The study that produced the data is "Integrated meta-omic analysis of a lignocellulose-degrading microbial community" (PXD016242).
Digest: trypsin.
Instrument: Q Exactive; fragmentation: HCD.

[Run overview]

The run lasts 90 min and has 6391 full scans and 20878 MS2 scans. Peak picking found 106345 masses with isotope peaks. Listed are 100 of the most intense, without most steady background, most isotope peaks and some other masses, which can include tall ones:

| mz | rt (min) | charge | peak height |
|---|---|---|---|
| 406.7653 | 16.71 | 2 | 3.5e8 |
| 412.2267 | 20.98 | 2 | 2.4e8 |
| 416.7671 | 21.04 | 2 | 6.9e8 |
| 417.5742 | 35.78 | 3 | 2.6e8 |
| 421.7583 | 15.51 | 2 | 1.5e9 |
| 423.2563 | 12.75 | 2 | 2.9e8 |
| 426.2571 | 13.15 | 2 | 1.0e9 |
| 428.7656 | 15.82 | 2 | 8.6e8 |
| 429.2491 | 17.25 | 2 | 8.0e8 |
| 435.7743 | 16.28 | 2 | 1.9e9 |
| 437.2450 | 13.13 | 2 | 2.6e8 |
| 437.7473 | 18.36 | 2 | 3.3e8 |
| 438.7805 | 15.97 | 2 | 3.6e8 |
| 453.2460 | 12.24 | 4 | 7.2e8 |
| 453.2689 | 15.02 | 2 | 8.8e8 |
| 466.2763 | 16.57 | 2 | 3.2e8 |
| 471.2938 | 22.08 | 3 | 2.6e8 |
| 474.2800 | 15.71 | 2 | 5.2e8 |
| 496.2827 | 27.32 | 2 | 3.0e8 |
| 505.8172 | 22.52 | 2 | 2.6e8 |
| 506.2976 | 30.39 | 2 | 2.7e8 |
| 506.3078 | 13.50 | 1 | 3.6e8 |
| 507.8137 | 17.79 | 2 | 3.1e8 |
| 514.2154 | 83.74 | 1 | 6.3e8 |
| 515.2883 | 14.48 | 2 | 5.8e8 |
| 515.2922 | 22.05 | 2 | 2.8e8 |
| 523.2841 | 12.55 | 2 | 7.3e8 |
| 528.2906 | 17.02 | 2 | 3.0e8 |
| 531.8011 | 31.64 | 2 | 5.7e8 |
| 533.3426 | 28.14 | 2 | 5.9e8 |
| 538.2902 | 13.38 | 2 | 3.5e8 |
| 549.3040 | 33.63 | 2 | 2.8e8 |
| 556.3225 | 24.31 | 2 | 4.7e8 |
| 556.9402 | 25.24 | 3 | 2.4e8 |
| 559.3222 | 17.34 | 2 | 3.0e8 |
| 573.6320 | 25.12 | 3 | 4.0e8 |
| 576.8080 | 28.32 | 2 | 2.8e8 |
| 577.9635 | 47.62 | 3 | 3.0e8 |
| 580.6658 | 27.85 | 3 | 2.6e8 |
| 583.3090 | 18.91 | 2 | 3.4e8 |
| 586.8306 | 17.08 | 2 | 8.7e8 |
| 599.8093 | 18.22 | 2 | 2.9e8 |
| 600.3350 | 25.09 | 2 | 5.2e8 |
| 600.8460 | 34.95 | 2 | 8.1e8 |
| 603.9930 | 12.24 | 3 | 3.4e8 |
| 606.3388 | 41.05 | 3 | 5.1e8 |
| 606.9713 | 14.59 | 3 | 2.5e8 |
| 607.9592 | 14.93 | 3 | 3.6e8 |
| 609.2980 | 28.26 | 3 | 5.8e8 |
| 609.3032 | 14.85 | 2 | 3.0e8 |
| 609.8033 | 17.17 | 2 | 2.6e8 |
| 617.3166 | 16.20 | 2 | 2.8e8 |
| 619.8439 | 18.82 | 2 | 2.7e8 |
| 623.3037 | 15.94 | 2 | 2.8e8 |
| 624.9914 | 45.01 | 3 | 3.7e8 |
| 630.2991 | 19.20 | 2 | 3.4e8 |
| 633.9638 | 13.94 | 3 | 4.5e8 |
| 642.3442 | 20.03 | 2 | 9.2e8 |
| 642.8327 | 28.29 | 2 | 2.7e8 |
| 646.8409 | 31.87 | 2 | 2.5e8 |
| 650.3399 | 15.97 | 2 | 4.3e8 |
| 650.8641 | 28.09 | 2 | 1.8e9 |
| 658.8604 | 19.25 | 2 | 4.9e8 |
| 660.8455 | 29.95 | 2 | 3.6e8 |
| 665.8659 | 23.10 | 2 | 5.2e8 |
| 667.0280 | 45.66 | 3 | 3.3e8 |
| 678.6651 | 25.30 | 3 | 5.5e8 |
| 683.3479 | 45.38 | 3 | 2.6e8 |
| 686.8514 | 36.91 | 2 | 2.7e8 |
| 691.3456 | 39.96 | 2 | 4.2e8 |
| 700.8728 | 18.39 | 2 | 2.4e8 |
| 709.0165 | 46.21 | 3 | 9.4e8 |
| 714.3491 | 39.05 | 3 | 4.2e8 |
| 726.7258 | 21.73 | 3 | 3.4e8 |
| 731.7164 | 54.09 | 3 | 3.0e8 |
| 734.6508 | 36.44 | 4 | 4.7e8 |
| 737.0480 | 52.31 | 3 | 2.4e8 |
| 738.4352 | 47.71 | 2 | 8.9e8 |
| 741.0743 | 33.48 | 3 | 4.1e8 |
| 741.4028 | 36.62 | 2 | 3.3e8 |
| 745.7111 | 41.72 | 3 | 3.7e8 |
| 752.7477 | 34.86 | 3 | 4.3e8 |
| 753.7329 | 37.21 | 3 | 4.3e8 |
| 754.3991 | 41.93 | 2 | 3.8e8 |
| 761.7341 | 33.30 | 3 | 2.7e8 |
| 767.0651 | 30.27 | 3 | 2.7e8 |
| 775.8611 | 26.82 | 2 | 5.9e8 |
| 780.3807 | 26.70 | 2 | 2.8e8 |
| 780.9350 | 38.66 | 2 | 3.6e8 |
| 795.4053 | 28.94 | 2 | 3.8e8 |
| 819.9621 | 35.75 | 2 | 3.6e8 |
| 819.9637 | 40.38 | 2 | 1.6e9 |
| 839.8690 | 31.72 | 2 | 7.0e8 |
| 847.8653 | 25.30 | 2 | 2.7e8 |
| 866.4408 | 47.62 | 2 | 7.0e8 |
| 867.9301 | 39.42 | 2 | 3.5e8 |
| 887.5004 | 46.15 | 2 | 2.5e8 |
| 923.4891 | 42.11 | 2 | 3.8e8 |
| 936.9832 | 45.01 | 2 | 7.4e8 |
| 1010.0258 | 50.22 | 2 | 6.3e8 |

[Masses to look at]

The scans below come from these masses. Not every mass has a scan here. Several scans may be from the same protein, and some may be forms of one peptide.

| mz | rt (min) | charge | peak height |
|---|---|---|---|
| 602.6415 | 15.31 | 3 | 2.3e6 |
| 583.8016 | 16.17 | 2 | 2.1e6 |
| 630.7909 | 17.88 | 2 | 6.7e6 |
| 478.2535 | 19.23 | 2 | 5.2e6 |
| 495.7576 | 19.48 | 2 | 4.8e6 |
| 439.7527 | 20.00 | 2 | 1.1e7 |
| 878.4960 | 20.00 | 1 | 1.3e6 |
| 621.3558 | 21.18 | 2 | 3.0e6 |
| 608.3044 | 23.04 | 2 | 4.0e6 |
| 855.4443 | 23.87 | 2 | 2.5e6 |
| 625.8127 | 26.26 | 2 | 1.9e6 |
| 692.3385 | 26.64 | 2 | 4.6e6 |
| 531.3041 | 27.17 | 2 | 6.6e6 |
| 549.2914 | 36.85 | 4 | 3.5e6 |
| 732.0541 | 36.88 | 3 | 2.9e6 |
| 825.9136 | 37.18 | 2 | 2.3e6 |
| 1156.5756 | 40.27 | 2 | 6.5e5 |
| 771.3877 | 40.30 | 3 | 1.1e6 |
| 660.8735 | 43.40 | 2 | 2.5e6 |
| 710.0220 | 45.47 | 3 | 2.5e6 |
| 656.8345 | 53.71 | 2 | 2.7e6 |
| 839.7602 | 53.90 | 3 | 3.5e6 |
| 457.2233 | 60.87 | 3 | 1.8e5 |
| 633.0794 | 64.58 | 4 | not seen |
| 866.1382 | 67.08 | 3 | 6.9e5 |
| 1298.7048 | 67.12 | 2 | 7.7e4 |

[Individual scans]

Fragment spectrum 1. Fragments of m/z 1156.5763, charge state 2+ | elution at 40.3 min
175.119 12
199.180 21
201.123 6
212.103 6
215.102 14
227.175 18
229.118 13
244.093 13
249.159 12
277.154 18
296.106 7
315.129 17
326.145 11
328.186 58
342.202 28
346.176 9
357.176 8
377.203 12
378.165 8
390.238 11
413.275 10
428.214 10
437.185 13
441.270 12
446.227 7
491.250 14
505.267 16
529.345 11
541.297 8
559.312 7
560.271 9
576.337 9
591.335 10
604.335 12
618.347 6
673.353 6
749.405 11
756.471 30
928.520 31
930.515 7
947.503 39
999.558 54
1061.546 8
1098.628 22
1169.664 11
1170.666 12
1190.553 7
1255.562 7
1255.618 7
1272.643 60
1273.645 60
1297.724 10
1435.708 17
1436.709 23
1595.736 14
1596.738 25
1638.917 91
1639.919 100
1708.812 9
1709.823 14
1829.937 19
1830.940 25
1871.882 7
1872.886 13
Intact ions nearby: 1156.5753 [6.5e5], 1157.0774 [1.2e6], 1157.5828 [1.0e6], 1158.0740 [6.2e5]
Marked peaks:
y3 +TEK: 377.20
y5 +TL: 591.34
y7 +GT: 749.41
y9 +PT: 947.50
y10 +N: 1061.55
y12 +PN: 1272.64
y13 +Y: 1435.71
y14 +C[Carbamidomethyl]: 1595.74
y15 +L: 1708.81
y16 +Y: 1871.88
b2 +VD: 215.10
b3 +L: 328.19
b4 +I: 441.27
b5 +Y: 604.34
y12-NH3: 1255.62
a4: 413.28
a5: 576.34
PNN internal: 326.15
DLI internal: 342.20
PTGT internal: 357.18
LIY internal: 390.24
YLC[Carbamidomethyl] internal: 437.19
DLIY internal: 505.27
y12 iso1: 1273.65
y13 iso1: 1436.71
y14 iso1: 1596.74
y15 iso1: 1709.82
y16 iso1: 1872.89
Rank 1: VDLIYLC[Carbamidomethyl]YPNNPTGTTLTEK
Reliability: near certain
From: LL-diaminopimelate aminotransferase (dapL, O26158, Methanothermobacter thermautotrophicus)

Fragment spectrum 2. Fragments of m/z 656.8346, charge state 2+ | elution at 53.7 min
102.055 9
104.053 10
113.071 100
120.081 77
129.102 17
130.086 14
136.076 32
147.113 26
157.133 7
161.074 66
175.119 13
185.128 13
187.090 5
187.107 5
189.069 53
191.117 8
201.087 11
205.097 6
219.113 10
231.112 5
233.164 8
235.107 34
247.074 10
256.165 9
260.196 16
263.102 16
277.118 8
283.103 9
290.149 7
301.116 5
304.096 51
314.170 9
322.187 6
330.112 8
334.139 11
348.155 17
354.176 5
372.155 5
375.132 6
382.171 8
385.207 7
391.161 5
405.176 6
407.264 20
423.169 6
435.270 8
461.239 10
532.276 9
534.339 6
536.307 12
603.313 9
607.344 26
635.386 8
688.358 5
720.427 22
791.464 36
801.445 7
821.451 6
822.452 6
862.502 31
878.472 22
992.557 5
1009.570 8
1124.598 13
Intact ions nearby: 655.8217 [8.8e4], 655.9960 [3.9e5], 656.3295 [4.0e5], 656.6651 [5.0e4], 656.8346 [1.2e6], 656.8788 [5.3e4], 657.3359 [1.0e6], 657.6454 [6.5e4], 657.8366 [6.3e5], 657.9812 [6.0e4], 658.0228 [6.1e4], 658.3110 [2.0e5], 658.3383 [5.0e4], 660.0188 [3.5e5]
Marked peaks:
y1 +K: 147.11
y2 +I: 260.20
y3 +F: 407.26
y4 +E: 536.31
y5 +A: 607.34
y6 +L: 720.43
y7 +A: 791.46
y8 +A: 862.50
y9 +F: 1009.57
y10 +D: 1124.60
b2 +GM: 189.07
b3 +D: 304.10
y1-H2O: 129.10
y1-NH3: 130.09
a2: 161.07
AL-CO internal: 157.13
AL internal: 185.13
FA-CO internal: 191.12
AE internal: 201.09
FA internal: 219.11
DF-CO internal: 235.11
MD internal: 247.07
AAL internal: 256.17
DF internal: 263.10
EF internal: 277.12
FAA internal: 290.15
LAE internal: 314.17
DFA internal: 334.14
AEF internal: 348.16
ALAE internal: 385.21
DFAA internal: 405.18
LAEF internal: 461.24
imm. E: 102.06
imm. M: 104.05
imm. F: 120.08
Rank 1: GMDFAALAEFIK
Reliability: near certain
From: UDP-N-acetylmuramoylalanine--D-glutamate ligase (murD, B5Y8C5, Coprothermobacter proteolyticus)

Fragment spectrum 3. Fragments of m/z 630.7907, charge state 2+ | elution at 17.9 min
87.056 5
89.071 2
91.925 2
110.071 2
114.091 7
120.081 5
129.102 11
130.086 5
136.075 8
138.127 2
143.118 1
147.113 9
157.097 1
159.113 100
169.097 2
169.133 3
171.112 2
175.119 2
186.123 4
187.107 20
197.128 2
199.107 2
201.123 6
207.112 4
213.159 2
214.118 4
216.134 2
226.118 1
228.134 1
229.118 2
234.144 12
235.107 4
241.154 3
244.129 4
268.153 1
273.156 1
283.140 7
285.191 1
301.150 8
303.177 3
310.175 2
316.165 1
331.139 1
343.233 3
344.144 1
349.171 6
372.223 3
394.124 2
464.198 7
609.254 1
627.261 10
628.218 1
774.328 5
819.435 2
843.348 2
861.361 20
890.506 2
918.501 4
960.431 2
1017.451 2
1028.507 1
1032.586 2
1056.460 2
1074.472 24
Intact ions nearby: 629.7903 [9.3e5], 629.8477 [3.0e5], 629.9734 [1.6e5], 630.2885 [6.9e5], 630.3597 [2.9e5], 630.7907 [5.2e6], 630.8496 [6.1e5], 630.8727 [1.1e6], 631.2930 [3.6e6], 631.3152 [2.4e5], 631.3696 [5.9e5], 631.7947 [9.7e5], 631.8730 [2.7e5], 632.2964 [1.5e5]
Marked peaks:
y1 +K: 147.11
y2 +S: 234.14
y3 +D: 349.17
y4 +D: 464.20
y5 +Y: 627.26
y6 +F: 774.33
y7 +S: 861.36
y8 +V: 960.43
y9 +G: 1017.45
y10 +G: 1074.47
b2 +SV: 187.11
b3 +G: 244.13
b4 +G: 301.15
y1-H2O: 129.10
y1-NH3: 130.09
y5-H2O: 609.25
y7-H2O: 843.35
y10-H2O: 1056.46
b2-H2O: 169.10
b3-H2O: 226.12
b4-H2O: 283.14
a2: 159.11
a3: 216.13
a4: 273.16
VG internal: 157.10
SF-CO internal: 207.11
VGG internal: 214.12
SF internal: 235.11
YDD internal: 394.12
imm. F: 120.08
imm. Y: 136.08
Rank 1: SVGGVSFYDDSK
Reliability: near certain
From: UDP-N-acetylmuramoylalanine--D-glutamate ligase (murD, B5Y8C5, Coprothermobacter proteolyticus)

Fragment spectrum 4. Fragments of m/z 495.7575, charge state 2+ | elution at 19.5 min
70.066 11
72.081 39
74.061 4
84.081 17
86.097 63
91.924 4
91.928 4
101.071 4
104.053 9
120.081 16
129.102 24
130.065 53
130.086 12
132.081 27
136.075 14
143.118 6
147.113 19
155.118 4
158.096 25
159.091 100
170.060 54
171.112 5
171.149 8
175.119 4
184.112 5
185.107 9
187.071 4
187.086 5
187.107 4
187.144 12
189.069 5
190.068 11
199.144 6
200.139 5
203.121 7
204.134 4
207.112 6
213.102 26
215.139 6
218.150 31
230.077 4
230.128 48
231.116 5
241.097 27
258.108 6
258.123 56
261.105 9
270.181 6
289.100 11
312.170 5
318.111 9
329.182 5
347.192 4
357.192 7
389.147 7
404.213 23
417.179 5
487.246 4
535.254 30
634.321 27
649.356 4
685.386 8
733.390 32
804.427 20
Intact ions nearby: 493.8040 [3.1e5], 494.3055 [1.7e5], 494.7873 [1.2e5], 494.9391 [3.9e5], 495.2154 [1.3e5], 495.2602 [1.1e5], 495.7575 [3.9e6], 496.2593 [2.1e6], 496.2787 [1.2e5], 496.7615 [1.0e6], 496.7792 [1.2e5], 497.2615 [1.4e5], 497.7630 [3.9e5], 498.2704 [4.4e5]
Marked peaks:
y1 +K: 147.11
y2 +A: 218.15
y3 +E: 347.19
y4 +G: 404.21
y5 +M: 535.25
y6 +V: 634.32
y7 +V: 733.39
y8 +A: 804.43
b2 +WA: 258.12
b3 +V: 357.19
y1-H2O: 129.10
y1-NH3: 130.09
y2-H2O: 200.14
y3-H2O: 329.18
a2: 230.13
prec-NH3++: 487.25
AV-CO internal: 143.12
AV internal: 171.11
VV-CO internal: 171.15
GE internal: 187.07
MG internal: 189.07
VV internal: 199.14
VM-CO internal: 203.12
VM internal: 231.12
GEA internal: 258.11
AVV internal: 270.18
MGE internal: 318.11
MGEA internal: 389.15
VMGE internal: 417.18
imm. V: 72.08
imm. K-NH3: 84.08
imm. M: 104.05
imm. W: 159.09
Rank 1: WAVVMGEAK
Reliability: near certain
From: UDP-N-acetylmuramoylalanine--D-glutamate ligase (murD, B5Y8C5, Coprothermobacter proteolyticus)

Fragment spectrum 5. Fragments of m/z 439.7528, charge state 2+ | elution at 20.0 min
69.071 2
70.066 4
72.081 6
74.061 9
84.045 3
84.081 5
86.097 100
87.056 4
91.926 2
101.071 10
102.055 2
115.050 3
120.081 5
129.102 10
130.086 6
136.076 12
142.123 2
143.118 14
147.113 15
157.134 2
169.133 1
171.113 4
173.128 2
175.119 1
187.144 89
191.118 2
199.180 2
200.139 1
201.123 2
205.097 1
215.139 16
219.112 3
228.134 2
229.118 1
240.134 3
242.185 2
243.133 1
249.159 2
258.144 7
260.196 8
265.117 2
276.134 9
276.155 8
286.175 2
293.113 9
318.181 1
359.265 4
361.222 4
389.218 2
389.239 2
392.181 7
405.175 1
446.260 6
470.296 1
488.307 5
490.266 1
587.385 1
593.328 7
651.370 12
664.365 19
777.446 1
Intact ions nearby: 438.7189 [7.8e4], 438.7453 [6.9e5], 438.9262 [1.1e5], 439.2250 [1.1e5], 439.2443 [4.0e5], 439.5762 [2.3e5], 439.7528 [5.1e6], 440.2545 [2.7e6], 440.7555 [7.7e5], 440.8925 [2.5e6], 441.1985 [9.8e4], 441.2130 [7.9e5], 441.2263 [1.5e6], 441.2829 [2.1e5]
Marked peaks:
y1 +K: 147.11
y2 +E: 276.16
y3 +I: 389.24
y4 +G: 446.26
y5 +F: 593.33
y6 +A: 664.37
y7 +L: 777.45
b2 +TL: 215.14
b3 +A: 286.18
b5 +FG: 490.27
y1-H2O: 129.10
y1-NH3: 130.09
y2-H2O: 258.14
a1: 74.06
a2: 187.14
GI-CO internal: 143.12
GI internal: 171.11
AF-CO internal: 191.12
FG internal: 205.10
AF internal: 219.11
IE internal: 243.13
AFG internal: 276.13
FGI internal: 318.18
LAFG internal: 389.22
imm. E-H2O: 84.05
imm. K-NH3: 84.08
imm. L/I: 86.10
imm. E: 102.06
imm. F: 120.08
Rank 1: TLAFGIEK
Reliability: near certain
From: UDP-N-acetylmuramoylalanine--D-glutamate ligase (murD, B5Y8C5, Coprothermobacter proteolyticus)

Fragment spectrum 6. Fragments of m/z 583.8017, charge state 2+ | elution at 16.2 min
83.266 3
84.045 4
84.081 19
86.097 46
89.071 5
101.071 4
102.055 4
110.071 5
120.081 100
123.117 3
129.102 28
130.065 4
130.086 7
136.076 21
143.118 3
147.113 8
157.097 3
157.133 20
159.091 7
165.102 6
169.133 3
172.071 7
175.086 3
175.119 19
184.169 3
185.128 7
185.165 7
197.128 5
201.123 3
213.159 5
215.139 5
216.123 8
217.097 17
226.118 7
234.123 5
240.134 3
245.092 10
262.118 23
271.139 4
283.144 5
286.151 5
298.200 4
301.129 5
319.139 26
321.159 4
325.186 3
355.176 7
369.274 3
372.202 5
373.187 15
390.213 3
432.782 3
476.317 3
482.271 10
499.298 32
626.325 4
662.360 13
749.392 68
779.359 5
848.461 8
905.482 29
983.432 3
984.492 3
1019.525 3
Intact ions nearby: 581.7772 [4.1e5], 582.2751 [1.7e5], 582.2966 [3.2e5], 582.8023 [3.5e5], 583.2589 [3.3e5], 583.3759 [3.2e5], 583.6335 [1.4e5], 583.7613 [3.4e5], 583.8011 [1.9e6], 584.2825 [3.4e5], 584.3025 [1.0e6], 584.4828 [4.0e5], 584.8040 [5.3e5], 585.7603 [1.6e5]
Marked peaks:
y1 +R: 175.12
y4 +PVQ: 499.30
y5 +Y: 662.36
y6 +S: 749.39
y7 +V: 848.46
y8 +G: 905.48
y9 +N: 1019.53
b2 +FN: 262.12
b3 +G: 319.14
y2-NH3: 286.15
y4-NH3: 482.27
b2-NH3: 245.09
b3-H2O: 301.13
a2: 234.12
GV-CO internal: 129.10
GV internal: 157.10
PV-CO internal: 169.13
NG internal: 172.07
PV internal: 197.13
NGV internal: 271.14
PVQ internal: 325.19
imm. Q-NH3: 84.05
imm. Q: 101.07
imm. F: 120.08
imm. Y: 136.08
Rank 1: FNGVSYPVQR
Reliability: near certain
From: LL-diaminopimelate aminotransferase (dapL, O26158, Methanothermobacter thermautotrophicus)

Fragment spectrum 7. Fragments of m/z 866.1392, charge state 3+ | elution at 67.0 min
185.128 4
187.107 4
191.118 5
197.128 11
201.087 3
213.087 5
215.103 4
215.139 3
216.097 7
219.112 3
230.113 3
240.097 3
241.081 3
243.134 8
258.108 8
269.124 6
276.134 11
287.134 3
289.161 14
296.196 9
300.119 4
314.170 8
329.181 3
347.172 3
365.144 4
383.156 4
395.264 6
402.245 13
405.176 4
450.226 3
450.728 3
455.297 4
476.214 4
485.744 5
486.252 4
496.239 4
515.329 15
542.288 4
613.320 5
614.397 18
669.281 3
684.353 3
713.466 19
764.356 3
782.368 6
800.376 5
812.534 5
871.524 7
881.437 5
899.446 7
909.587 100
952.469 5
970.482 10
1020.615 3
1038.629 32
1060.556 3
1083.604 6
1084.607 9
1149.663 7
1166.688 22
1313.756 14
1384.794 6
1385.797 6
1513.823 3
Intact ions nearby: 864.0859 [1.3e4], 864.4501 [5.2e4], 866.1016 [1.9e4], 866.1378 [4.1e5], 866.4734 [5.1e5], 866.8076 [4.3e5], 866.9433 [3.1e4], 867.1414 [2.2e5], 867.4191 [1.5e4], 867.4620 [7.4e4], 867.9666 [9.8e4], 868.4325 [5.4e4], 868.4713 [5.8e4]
Marked peaks:
y3 +GGR: 289.16
y4 +L: 402.25
y5 +I: 515.33
y6 +V: 614.40
y7 +V: 713.47
y8 +V: 812.53
y9 +P: 909.59
y9++: 455.30
y10 +E: 1038.63
y11 +Q: 1166.69
y12 +F: 1313.76
y13 +A: 1384.79
y14 +E: 1513.82
b3 +ATN: 287.13
b8: 800.38
b9 +V: 899.45
b10 +A: 970.48
y10-H2O: 1020.62
y11-NH3: 1149.66
b3-H2O: 269.12
b7-H2O: 669.28
b8-H2O: 782.37
b9-H2O: 881.44
b10-H2O: 952.47
AL internal: 185.13
AF-CO internal: 191.12
PV internal: 197.13
EA internal: 201.09
PD internal: 213.09
TI internal: 215.14
TN internal: 216.10
AF internal: 219.11
QE-CO internal: 230.11
QE-H2O internal: 240.10
LE internal: 243.13
QE internal: 258.11
FQ internal: 276.13
PVV internal: 296.20
PDS internal: 300.12
ALE internal: 314.17
AFQ internal: 347.17
PVVV internal: 395.26
FQE internal: 405.18
EAFQ internal: 476.21
PDSTIV internal: 613.32
y13 iso1: 1385.80
Rank 1: ATNPDSTIVALEAFQEPVVVILGGR
Reliability: near certain
From: UDP-N-acetylmuramoylalanine--D-glutamate ligase (murD, B5Y8C5, Coprothermobacter proteolyticus)

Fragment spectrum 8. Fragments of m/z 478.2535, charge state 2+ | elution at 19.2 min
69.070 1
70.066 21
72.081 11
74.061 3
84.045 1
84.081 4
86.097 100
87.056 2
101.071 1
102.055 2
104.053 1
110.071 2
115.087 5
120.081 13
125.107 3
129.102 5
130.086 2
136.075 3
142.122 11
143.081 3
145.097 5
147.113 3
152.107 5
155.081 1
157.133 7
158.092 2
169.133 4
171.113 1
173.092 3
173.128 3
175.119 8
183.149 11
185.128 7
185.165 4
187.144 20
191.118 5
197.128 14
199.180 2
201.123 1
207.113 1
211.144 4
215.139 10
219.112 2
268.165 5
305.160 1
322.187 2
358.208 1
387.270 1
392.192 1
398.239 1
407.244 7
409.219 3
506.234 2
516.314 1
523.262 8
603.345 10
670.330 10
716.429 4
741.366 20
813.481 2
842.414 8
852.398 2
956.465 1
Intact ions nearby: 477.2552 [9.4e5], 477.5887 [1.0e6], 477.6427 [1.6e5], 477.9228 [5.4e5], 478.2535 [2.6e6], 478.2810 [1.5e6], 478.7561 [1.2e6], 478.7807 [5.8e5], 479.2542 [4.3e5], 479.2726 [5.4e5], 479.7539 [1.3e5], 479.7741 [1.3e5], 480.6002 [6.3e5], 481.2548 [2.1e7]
Marked peaks:
y1 +R: 175.12
y2 +F: 322.19
y3 +S: 409.22
y4 +N: 523.26
y5 +F: 670.33
y6 +A: 741.37
y7 +T: 842.41
b2 +LT: 215.14
y1-NH3: 158.09
y2-NH3: 305.16
y3-NH3: 392.19
y4-NH3: 506.23
b2-H2O: 197.13
b3-H2O: 268.17
a2: 187.14
TA-CO internal: 145.10
TA-H2O internal: 155.08
TA internal: 173.09
AF-CO internal: 191.12
AF internal: 219.11
imm. T: 74.06
imm. L/I: 86.10
imm. N: 87.06
imm. F: 120.08
Rank 1: LTAFNSFR
Reliability: near certain
From: LL-diaminopimelate aminotransferase (dapL, O26158, Methanothermobacter thermautotrophicus)

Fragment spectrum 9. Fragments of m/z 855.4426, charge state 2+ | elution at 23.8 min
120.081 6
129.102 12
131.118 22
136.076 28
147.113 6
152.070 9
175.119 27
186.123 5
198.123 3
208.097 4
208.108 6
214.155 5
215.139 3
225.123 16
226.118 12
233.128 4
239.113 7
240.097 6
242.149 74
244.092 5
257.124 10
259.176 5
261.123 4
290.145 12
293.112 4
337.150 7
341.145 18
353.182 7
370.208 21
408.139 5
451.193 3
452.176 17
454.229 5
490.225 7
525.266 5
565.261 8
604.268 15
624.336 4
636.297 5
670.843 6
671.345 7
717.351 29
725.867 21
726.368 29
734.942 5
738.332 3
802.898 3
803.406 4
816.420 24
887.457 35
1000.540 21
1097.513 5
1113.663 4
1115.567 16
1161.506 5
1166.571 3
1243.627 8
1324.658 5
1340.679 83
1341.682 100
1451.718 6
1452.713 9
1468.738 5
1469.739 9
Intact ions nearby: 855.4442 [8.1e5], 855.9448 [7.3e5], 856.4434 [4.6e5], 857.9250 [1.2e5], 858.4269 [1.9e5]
Marked peaks: none made
Rank 1: not identified

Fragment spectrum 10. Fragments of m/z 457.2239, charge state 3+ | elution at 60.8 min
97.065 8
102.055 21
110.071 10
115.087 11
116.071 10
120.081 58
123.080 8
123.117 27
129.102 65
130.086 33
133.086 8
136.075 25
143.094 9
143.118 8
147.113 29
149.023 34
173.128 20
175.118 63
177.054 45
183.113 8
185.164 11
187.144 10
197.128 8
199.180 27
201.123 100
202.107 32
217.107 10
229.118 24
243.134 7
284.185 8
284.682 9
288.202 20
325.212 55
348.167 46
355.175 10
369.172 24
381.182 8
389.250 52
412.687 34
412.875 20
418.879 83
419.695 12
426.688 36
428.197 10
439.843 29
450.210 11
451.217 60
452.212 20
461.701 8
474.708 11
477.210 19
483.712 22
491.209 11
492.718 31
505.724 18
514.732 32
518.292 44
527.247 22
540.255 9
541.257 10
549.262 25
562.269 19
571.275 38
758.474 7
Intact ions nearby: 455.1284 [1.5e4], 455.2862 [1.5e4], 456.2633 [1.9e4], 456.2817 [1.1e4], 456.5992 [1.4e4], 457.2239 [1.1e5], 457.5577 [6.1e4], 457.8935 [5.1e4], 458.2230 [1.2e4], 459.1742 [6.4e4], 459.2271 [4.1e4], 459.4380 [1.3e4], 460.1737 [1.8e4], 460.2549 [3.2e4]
Marked peaks:
y1 +R: 175.12
y2 +L: 288.20
y3 +T: 389.25
y4 +E: 518.29
y7++ +TIE[Cation:Ca]: 450.21
y8++ +E: 514.73
y9++ +I: 571.28
y9+++: 381.18
y10+++ +L: 418.88
b2 +DL: 229.12
y8-H2O++: 505.72
y9-H2O++: 562.27
a2: 201.12
prec-H2O+++: 451.22
imm. E: 102.06
Rank 1: DLIETIEETLR plus a calcium ion in place of two protons (+37.947 Da), site not determined
Reliability: very likely
From: Toxic anion resistance family protein (Cst_c05840, L7VM90, Thermoclostridium stercorarium)

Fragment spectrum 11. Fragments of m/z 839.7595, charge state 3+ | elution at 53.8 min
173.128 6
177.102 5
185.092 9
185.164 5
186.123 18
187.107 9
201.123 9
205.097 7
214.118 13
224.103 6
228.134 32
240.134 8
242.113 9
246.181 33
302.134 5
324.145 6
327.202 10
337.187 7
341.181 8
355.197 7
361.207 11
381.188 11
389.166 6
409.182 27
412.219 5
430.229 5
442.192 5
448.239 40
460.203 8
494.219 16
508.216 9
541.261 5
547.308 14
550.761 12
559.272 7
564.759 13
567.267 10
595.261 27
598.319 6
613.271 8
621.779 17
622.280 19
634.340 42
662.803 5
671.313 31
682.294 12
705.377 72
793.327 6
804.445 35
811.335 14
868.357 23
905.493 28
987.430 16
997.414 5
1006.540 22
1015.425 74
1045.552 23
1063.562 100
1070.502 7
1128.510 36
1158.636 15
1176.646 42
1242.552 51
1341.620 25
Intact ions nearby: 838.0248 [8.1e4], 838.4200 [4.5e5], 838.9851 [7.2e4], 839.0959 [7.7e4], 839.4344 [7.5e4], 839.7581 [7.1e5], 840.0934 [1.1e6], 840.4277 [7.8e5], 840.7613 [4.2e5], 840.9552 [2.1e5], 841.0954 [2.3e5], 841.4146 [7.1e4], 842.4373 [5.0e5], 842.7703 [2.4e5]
Marked peaks:
y2 +VK: 246.18
y3 +D: 361.21
y4 +S: 448.24
y5 +V: 547.31
y6 +S: 634.34
y7 +A: 705.38
y8 +V: 804.45
y9 +T: 905.49
y10 +T: 1006.54
y11 +G: 1063.56
y12 +L: 1176.65
b4: 409.18
b4++: 205.10
b5 +W: 595.26
b6 +S: 682.29
b7 +E: 811.34
b8 +G: 868.36
b9 +F: 1015.43
b9++: 508.22
b10 +L: 1128.51
b10++: 564.76
b11 +N: 1242.55
b11++: 621.78
b12 +V: 1341.62
b12++: 671.31
y4-H2O: 430.23
y11-H2O: 1045.55
y12-H2O: 1158.64
b7-H2O: 793.33
b9-H2O: 997.41
b11-NH3++: 613.27
b12-NH3++: 662.80
a4: 381.19
a5: 567.27
a9: 987.43
TV-CO internal: 173.13
NV-CO internal: 186.12
SV internal: 187.11
TV internal: 201.12
NV internal: 214.12
LN internal: 228.13
VSD internal: 302.13
HW internal: 324.15
LNV internal: 327.20
SVSD internal: 389.17
b11++ iso1: 622.28
Rank 1: GDVHWSEGFLNVLGTTVASVSDVK
Reliability: near certain
From: UDP-N-acetylmuramoylalanine--D-glutamate ligase (murD, B5Y8C5, Coprothermobacter proteolyticus)

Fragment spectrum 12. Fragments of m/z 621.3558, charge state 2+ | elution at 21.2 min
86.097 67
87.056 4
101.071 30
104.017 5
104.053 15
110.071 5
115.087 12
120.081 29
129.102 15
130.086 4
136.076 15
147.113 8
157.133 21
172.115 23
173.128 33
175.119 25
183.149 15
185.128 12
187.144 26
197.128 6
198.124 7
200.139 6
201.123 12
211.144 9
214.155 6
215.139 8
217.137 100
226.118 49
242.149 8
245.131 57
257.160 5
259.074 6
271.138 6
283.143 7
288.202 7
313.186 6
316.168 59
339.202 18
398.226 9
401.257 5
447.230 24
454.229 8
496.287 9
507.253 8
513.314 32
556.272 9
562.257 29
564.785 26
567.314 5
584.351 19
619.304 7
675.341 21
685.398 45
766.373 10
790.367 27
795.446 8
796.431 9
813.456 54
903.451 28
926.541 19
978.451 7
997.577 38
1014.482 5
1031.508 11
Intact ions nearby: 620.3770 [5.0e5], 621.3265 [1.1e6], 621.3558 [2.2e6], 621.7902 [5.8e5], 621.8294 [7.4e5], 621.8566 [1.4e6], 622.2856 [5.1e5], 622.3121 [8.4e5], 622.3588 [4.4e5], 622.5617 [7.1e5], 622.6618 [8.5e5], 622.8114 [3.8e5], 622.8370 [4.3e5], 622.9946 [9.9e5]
Marked peaks:
y1 +R: 175.12
y2 +I: 288.20
y4 +PQ: 513.31
y5 +A: 584.35
y6 +T: 685.40
y7 +Q: 813.46
y8 +I: 926.54
y9 +A: 997.58
b2 +MI: 245.13
b3 +A: 316.17
y4-NH3: 496.29
y7-H2O: 795.45
y7-NH3: 796.43
y7-H2O++: 398.23
a2: 217.14
IA-CO internal: 157.13
IA internal: 185.13
PQ-CO internal: 198.12
IQ-CO internal: 214.16
PQ internal: 226.12
IQ internal: 242.15
AIQ internal: 313.19
PQI internal: 339.20
imm. L/I: 86.10
imm. Q: 101.07
imm. M: 104.05
Rank 1: MIAIQTAPQIR
Reliability: near certain
From: Toxic anion resistance family protein (Cst_c05840, L7VM90, Thermoclostridium stercorarium)

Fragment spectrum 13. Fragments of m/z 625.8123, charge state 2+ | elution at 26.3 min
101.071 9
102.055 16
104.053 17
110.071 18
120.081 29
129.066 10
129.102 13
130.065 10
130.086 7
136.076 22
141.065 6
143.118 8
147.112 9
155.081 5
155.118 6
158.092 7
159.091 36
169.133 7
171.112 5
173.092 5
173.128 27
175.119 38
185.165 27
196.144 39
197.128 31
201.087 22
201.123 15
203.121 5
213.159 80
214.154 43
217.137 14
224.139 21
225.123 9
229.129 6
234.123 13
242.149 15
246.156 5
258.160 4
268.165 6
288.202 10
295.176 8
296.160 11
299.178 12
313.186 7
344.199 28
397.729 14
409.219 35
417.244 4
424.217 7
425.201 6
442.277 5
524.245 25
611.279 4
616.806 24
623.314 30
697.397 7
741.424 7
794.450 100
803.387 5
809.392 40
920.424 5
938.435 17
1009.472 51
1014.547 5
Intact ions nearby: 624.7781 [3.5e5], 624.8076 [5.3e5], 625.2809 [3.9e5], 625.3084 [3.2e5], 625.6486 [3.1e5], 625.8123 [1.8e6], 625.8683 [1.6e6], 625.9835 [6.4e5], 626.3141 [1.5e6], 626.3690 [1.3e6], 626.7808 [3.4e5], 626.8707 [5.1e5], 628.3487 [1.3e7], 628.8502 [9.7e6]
Marked peaks:
y1 +R: 175.12
y2 +A: 246.16
y3 +Y: 409.22
y4 +D: 524.25
y5 +V: 623.31
y6 +W: 809.39
y7 +E: 938.44
y8 +A: 1009.47
b2 +QL: 242.15
b3 +A: 313.19
y1-NH3: 158.09
y2-NH3: 229.13
y7-H2O: 920.42
b2-H2O: 224.14
b2-NH3: 225.12
b3-H2O: 295.18
b3-NH3: 296.16
b4-H2O: 424.22
b4-NH3: 425.20
b5-NH3: 611.28
a1: 101.07
a2: 214.15
prec-H2O++: 616.81
AE-CO internal: 173.09
AE internal: 201.09
imm. E: 102.06
imm. Y: 136.08
imm. W: 159.09
Rank 1: QLAEWVDYAR
Reliability: near certain
From: LL-diaminopimelate aminotransferase (dapL, O26158, Methanothermobacter thermautotrophicus)

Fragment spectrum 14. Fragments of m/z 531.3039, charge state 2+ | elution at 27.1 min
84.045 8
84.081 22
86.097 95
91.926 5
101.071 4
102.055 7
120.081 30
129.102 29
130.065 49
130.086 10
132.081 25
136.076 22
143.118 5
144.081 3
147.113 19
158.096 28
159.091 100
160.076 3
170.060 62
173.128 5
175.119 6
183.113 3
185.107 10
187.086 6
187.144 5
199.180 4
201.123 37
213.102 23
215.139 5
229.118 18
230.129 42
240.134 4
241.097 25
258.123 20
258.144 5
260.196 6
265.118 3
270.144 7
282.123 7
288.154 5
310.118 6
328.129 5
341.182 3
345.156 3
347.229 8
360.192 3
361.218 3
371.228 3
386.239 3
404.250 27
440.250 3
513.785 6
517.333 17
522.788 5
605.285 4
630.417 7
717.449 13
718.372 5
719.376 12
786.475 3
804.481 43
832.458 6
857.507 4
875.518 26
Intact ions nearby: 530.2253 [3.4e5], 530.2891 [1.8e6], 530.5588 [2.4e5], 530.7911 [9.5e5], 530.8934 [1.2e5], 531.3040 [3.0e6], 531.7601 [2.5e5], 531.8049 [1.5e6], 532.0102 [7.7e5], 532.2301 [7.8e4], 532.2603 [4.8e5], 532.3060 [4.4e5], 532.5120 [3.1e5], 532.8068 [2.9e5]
Marked peaks:
y1 +K: 147.11
y2 +L: 260.20
y3 +S: 347.23
y4 +G: 404.25
y5 +I: 517.33
y6 +L: 630.42
y7 +S: 717.45
y8 +S: 804.48
y9 +A: 875.52
b2 +WA: 258.12
b3 +S: 345.16
y1-H2O: 129.10
y1-NH3: 130.09
y4-H2O: 386.24
y8-H2O: 786.48
y9-H2O: 857.51
a2: 230.13
prec-NH3++: 522.79
SL-CO internal: 173.13
SL-H2O internal: 183.11
SL internal: 201.12
IGS-H2O internal: 240.13
IGS internal: 258.14
SSL-H2O internal: 270.14
SSL internal: 288.15
SLIG internal: 371.23
imm. K-NH3: 84.08
imm. L/I: 86.10
imm. W: 159.09
Rank 1: WASSLIGSLK
Reliability: near certain
From: UDP-N-acetylmuramoylalanine--D-glutamate ligase (murD, B5Y8C5, Coprothermobacter proteolyticus)

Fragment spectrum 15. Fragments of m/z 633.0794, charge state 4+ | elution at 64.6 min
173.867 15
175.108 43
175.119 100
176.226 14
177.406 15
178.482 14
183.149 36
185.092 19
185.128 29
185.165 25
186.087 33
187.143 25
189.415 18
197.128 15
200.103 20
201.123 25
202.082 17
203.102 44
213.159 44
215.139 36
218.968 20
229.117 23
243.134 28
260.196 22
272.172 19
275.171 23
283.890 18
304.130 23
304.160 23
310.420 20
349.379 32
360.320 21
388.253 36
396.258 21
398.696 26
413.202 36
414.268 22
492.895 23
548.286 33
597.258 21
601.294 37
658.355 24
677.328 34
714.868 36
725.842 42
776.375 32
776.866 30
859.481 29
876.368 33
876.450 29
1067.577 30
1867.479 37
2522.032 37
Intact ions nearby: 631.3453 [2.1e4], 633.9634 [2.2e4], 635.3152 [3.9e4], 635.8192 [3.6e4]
Marked peaks: none made
Rank 1: unassigned

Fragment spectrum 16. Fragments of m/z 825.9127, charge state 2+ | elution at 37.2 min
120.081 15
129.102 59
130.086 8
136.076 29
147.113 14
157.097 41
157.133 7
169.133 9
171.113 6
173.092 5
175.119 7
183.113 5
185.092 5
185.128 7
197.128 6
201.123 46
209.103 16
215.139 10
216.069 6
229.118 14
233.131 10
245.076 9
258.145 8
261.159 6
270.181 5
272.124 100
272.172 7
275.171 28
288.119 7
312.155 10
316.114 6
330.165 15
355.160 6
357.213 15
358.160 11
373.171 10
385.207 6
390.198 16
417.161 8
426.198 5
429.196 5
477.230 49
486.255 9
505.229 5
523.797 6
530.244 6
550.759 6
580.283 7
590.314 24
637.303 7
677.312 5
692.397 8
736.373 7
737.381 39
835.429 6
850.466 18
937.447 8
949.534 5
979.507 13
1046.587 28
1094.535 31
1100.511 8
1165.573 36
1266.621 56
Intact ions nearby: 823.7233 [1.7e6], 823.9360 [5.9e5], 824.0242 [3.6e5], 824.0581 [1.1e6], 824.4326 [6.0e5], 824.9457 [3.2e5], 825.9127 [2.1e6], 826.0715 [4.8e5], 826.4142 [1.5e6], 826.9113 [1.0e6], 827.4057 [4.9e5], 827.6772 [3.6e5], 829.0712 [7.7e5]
Marked peaks:
y1 +K: 147.11
y3 +GA: 275.17
y4 +D: 390.20
y5 +S: 477.23
y6 +I: 590.31
y7 +F: 737.38
y8 +I: 850.47
y9 +E: 979.51
y10 +D: 1094.54
y11 +A: 1165.57
y12 +T: 1266.62
b2 +GV: 157.10
b3 +D: 272.12
b4 +I: 385.21
b5 +T: 486.26
y1-NH3: 130.09
y2-NH3: 201.12
y3-NH3: 258.15
y4-NH3: 373.17
a2: 129.10
a4: 357.21
TA internal: 173.09
IT-H2O internal: 197.13
IT internal: 215.14
DI internal: 229.12
DE internal: 245.08
IF internal: 261.16
TAD internal: 288.12
DIT-H2O internal: 312.16
ADE internal: 316.11
DIT internal: 330.17
DEI internal: 358.16
TADE internal: 417.16
ADEI internal: 429.20
DEIF internal: 505.23
imm. F: 120.08
Rank 1: GVDITADEIFISDGAK
Reliability: near certain
From: LL-diaminopimelate aminotransferase (dapL, O26158, Methanothermobacter thermautotrophicus)

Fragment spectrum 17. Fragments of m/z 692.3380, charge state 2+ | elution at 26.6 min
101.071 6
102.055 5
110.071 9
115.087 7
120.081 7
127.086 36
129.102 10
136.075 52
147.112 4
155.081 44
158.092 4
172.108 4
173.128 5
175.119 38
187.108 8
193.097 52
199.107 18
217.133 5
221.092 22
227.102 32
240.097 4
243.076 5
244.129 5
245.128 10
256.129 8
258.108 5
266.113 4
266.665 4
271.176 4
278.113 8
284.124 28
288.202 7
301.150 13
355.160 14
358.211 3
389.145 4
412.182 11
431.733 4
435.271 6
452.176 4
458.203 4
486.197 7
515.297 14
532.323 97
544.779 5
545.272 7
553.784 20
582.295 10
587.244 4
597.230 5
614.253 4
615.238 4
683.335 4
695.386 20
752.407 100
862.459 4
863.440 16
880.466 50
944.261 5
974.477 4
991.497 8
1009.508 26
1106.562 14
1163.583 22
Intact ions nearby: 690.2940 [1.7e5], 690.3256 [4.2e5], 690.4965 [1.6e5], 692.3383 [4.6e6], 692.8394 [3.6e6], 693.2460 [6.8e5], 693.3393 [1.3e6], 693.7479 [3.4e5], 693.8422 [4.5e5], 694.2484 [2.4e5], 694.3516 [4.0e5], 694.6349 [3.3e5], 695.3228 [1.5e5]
Marked peaks:
y1 +R: 175.12
y2 +L: 288.20
y3 +F: 435.27
y4 +P: 532.32
y5 +Y: 695.39
y6 +G: 752.41
y7 +Q: 880.47
y8 +E: 1009.51
y9 +P: 1106.56
y9++: 553.78
y10 +G: 1163.58
y10++: 582.30
b2 +GY: 221.09
b3 +G: 278.11
y1-NH3: 158.09
y2-NH3: 271.18
y4-NH3: 515.30
y7-NH3: 863.44
y8-H2O: 991.50
y9-H2O++: 544.78
y9-NH3++: 545.27
b5-H2O: 486.20
b6-H2O: 614.25
b6-NH3: 615.24
a2: 193.10
prec-H2O++: 683.34
GP-CO internal: 127.09
GP internal: 155.08
PE-CO internal: 199.11
PF-CO internal: 217.13
PE internal: 227.10
EQ-H2O internal: 240.10
PF internal: 245.13
EQ internal: 258.11
GPE-H2O internal: 266.11
GPE internal: 284.12
PEQ internal: 355.16
PFL internal: 358.21
GPEQ internal: 412.18
imm. Q: 101.07
imm. E: 102.06
imm. F: 120.08
imm. Y: 136.08
Rank 1: GYGPEQGYPFLR
Reliability: near certain
From: LL-diaminopimelate aminotransferase (dapL, O26158, Methanothermobacter thermautotrophicus)

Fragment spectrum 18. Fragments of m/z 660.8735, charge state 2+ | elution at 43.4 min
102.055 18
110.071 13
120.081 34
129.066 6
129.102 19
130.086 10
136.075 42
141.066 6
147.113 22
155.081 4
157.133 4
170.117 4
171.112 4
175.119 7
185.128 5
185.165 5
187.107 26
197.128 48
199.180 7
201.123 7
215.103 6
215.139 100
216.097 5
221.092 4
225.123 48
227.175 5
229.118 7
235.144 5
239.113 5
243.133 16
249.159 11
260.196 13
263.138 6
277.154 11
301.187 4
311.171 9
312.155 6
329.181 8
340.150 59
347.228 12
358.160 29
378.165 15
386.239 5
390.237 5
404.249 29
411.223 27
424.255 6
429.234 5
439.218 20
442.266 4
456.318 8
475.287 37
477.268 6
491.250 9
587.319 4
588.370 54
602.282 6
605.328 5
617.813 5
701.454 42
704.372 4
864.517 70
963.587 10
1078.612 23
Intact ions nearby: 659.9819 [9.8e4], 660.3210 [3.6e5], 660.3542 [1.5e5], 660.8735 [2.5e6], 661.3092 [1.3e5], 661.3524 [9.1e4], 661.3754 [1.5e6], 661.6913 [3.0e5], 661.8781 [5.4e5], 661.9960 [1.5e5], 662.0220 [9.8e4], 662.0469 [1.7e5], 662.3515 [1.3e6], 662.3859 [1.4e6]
Marked peaks:
y1 +K: 147.11
y2 +L: 260.20
y3 +S: 347.23
y4 +G: 404.25
y5 +A: 475.29
y6 +L: 588.37
y7 +I: 701.45
y8 +Y: 864.52
y9 +V: 963.59
y10 +D: 1078.61
b2 +EL: 243.13
b3 +D: 358.16
y1-H2O: 129.10
y1-NH3: 130.09
y4-H2O: 386.24
b2-H2O: 225.12
b3-H2O: 340.15
b4-H2O: 439.22
b5-H2O: 602.28
a1: 102.06
a2: 215.14
AG internal: 129.07
LA-CO internal: 157.13
LA internal: 185.13
DV-CO internal: 187.11
IL-CO internal: 199.18
SL internal: 201.12
DV internal: 215.10
AGS internal: 216.10
IL internal: 227.18
LD internal: 229.12
VY-CO internal: 235.14
YI-CO internal: 249.16
VY internal: 263.14
YI internal: 277.15
LAGS internal: 329.18
DVY internal: 378.17
YIL internal: 390.24
LDVY internal: 491.25
imm. Y: 136.08
Rank 1: ELDVYILAGSLK
Reliability: near certain
From: Toxic anion resistance family protein (Cst_c05840, L7VM90, Thermoclostridium stercorarium)

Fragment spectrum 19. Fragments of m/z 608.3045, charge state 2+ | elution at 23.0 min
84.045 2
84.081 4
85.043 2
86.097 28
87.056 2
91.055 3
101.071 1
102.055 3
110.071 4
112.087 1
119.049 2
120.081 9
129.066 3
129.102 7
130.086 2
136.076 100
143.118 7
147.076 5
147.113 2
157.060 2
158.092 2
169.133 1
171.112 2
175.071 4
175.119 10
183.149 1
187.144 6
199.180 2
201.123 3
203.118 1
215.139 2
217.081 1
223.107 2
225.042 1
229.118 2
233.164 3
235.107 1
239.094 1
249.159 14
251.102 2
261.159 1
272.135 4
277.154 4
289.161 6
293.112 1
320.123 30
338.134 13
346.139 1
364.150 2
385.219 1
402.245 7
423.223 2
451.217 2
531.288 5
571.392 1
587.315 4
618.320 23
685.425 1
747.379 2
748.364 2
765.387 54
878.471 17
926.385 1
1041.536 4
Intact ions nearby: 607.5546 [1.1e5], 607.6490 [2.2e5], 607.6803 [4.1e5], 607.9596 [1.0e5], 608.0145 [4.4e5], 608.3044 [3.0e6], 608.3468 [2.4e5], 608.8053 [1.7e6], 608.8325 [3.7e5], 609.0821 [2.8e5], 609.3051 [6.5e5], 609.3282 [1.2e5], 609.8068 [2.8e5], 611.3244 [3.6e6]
Marked peaks:
y1 +R: 175.12
y2 +N: 289.16
y3 +I: 402.25
y4 +E: 531.29
y5 +S: 618.32
y6 +F: 765.39
y7 +I: 878.47
y8 +Y: 1041.54
b2 +SS: 175.07
b3 +Y: 338.13
b4 +I: 451.22
y1-NH3: 158.09
y2-NH3: 272.14
y3-NH3: 385.22
y6-H2O: 747.38
y6-NH3: 748.36
b2-H2O: 157.06
b3-H2O: 320.12
a2: 147.08
a4: 423.22
SE internal: 217.08
SY-CO internal: 223.11
IF-CO internal: 233.16
FS internal: 235.11
YI-CO internal: 249.16
SY internal: 251.10
IF internal: 261.16
YI internal: 277.15
FSE-H2O internal: 346.14
FSE internal: 364.15
imm. E-H2O: 84.05
imm. L/I: 86.10
imm. N: 87.06
imm. E: 102.06
imm. R-NH3: 112.09
imm. F: 120.08
imm. Y: 136.08
Rank 1: SSYIFSEINR
Reliability: near certain
From: LL-diaminopimelate aminotransferase (dapL, O26158, Methanothermobacter thermautotrophicus)

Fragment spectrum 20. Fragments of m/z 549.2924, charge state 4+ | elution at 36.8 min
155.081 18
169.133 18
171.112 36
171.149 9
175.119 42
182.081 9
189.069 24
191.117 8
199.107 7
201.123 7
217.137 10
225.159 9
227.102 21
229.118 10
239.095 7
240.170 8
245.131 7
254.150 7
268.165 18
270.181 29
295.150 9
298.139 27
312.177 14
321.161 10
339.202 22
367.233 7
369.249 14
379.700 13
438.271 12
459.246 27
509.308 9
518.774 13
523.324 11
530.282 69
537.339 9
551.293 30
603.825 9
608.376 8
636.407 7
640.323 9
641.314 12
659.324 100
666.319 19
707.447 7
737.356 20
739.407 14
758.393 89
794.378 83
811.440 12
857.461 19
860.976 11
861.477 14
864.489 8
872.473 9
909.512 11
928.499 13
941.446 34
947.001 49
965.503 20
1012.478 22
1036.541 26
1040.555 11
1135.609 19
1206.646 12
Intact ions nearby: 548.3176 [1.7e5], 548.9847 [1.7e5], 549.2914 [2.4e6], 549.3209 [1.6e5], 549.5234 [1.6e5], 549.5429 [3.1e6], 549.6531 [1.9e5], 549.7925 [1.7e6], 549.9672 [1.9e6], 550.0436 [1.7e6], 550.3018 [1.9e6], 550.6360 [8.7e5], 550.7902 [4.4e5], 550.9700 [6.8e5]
Marked peaks:
y1 +R: 175.12
y2 +H: 312.18
y3 +F: 459.25
y4 +A: 530.28
y5 +E: 659.32
y6 +V: 758.39
y6++: 379.70
y7 +V: 857.46
y8 +A: 928.50
y14++: 811.44
y15++ +V: 860.98
y17++ +GD: 947.00
b2 +MG: 189.07
b10: 1040.56
y2-NH3: 295.15
y5-H2O: 641.31
y5-H2O++: 321.16
GI internal: 171.11
PE-CO internal: 199.11
VT internal: 201.12
PE internal: 227.10
VE internal: 229.12
AVV internal: 270.18
PEA internal: 298.14
y15++ iso1: 861.48
Rank 1: MGIGDVTRPLPEAVVEAFHR
Reliability: near certain
From: LL-diaminopimelate aminotransferase (dapL, O26158, Methanothermobacter thermautotrophicus)

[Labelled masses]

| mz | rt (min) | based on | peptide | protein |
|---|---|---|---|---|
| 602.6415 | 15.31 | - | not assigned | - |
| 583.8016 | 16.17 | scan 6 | FNGVSYPVQR | dapL |
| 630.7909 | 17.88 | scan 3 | SVGGVSFYDDSK | murD |
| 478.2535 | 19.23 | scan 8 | LTAFNSFR | dapL |
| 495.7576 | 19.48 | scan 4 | WAVVMGEAK | murD |
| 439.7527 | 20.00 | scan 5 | TLAFGIEK | murD |
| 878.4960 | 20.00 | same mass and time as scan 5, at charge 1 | TLAFGIEK | murD |
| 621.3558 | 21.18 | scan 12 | MIAIQTAPQIR | Toxic anion resistance family protein (L7VM90) |
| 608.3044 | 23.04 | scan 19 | SSYIFSEINR | dapL |
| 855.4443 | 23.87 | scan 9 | not assigned | - |
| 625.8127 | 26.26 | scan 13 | QLAEWVDYAR | dapL |
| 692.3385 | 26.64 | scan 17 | GYGPEQGYPFLR | dapL |
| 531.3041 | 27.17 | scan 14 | WASSLIGSLK | murD |
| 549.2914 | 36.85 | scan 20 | MGIGDVTRPLPEAVVEAFHR | dapL |
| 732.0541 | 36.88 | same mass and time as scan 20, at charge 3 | MGIGDVTRPLPEAVVEAFHR | dapL |
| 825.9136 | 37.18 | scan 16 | GVDITADEIFISDGAK | dapL |
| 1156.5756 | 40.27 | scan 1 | VDLIYLC[Carbamidomethyl]YPNNPTGTTLTEK | dapL |
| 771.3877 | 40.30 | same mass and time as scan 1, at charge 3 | VDLIYLC[Carbamidomethyl]YPNNPTGTTLTEK | dapL |
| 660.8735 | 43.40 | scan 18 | ELDVYILAGSLK | Toxic anion resistance family protein (L7VM90) |
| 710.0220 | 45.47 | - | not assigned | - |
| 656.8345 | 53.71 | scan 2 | GMDFAALAEFIK | murD |
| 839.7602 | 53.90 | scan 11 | GDVHWSEGFLNVLGTTVASVSDVK | murD |
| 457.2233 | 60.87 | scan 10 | DLIETIEETLR with a calcium ion in place of two protons (+37.947 Da) (unlocalised) | Toxic anion resistance family protein (L7VM90) |
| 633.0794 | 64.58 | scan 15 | not assigned | - |
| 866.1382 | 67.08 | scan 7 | ATNPDSTIVALEAFQEPVVVILGGR | murD |
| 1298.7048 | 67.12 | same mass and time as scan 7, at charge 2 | ATNPDSTIVALEAFQEPVVVILGGR | murD |

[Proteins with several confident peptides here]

- Scans 1, 6, 8, 13, 16, 17, 19 and 20: 8 peptides of LL-diaminopimelate aminotransferase (dapL, O26158, Methanothermobacter thermautotrophicus). These scans cover residues 13-22, 39-58, 71-82, 94-109, 177-206, 291-300 and 389-396 of its 410 residues.
- Scans 2, 3, 4, 5, 7, 11 and 14: 7 peptides of UDP-N-acetylmuramoylalanine--D-glutamate ligase (murD, B5Y8C5, Coprothermobacter proteolyticus). These scans cover residues 220-229, 232-263, 309-345, 348-359 and 366-374 of its 441 residues.
- Scans 10, 12 and 18: 3 peptides of Toxic anion resistance family protein (Cst_c05840, L7VM90, Thermoclostridium stercorarium). These scans cover residues 167-178, 228-238 and 327-337 of its 370 residues.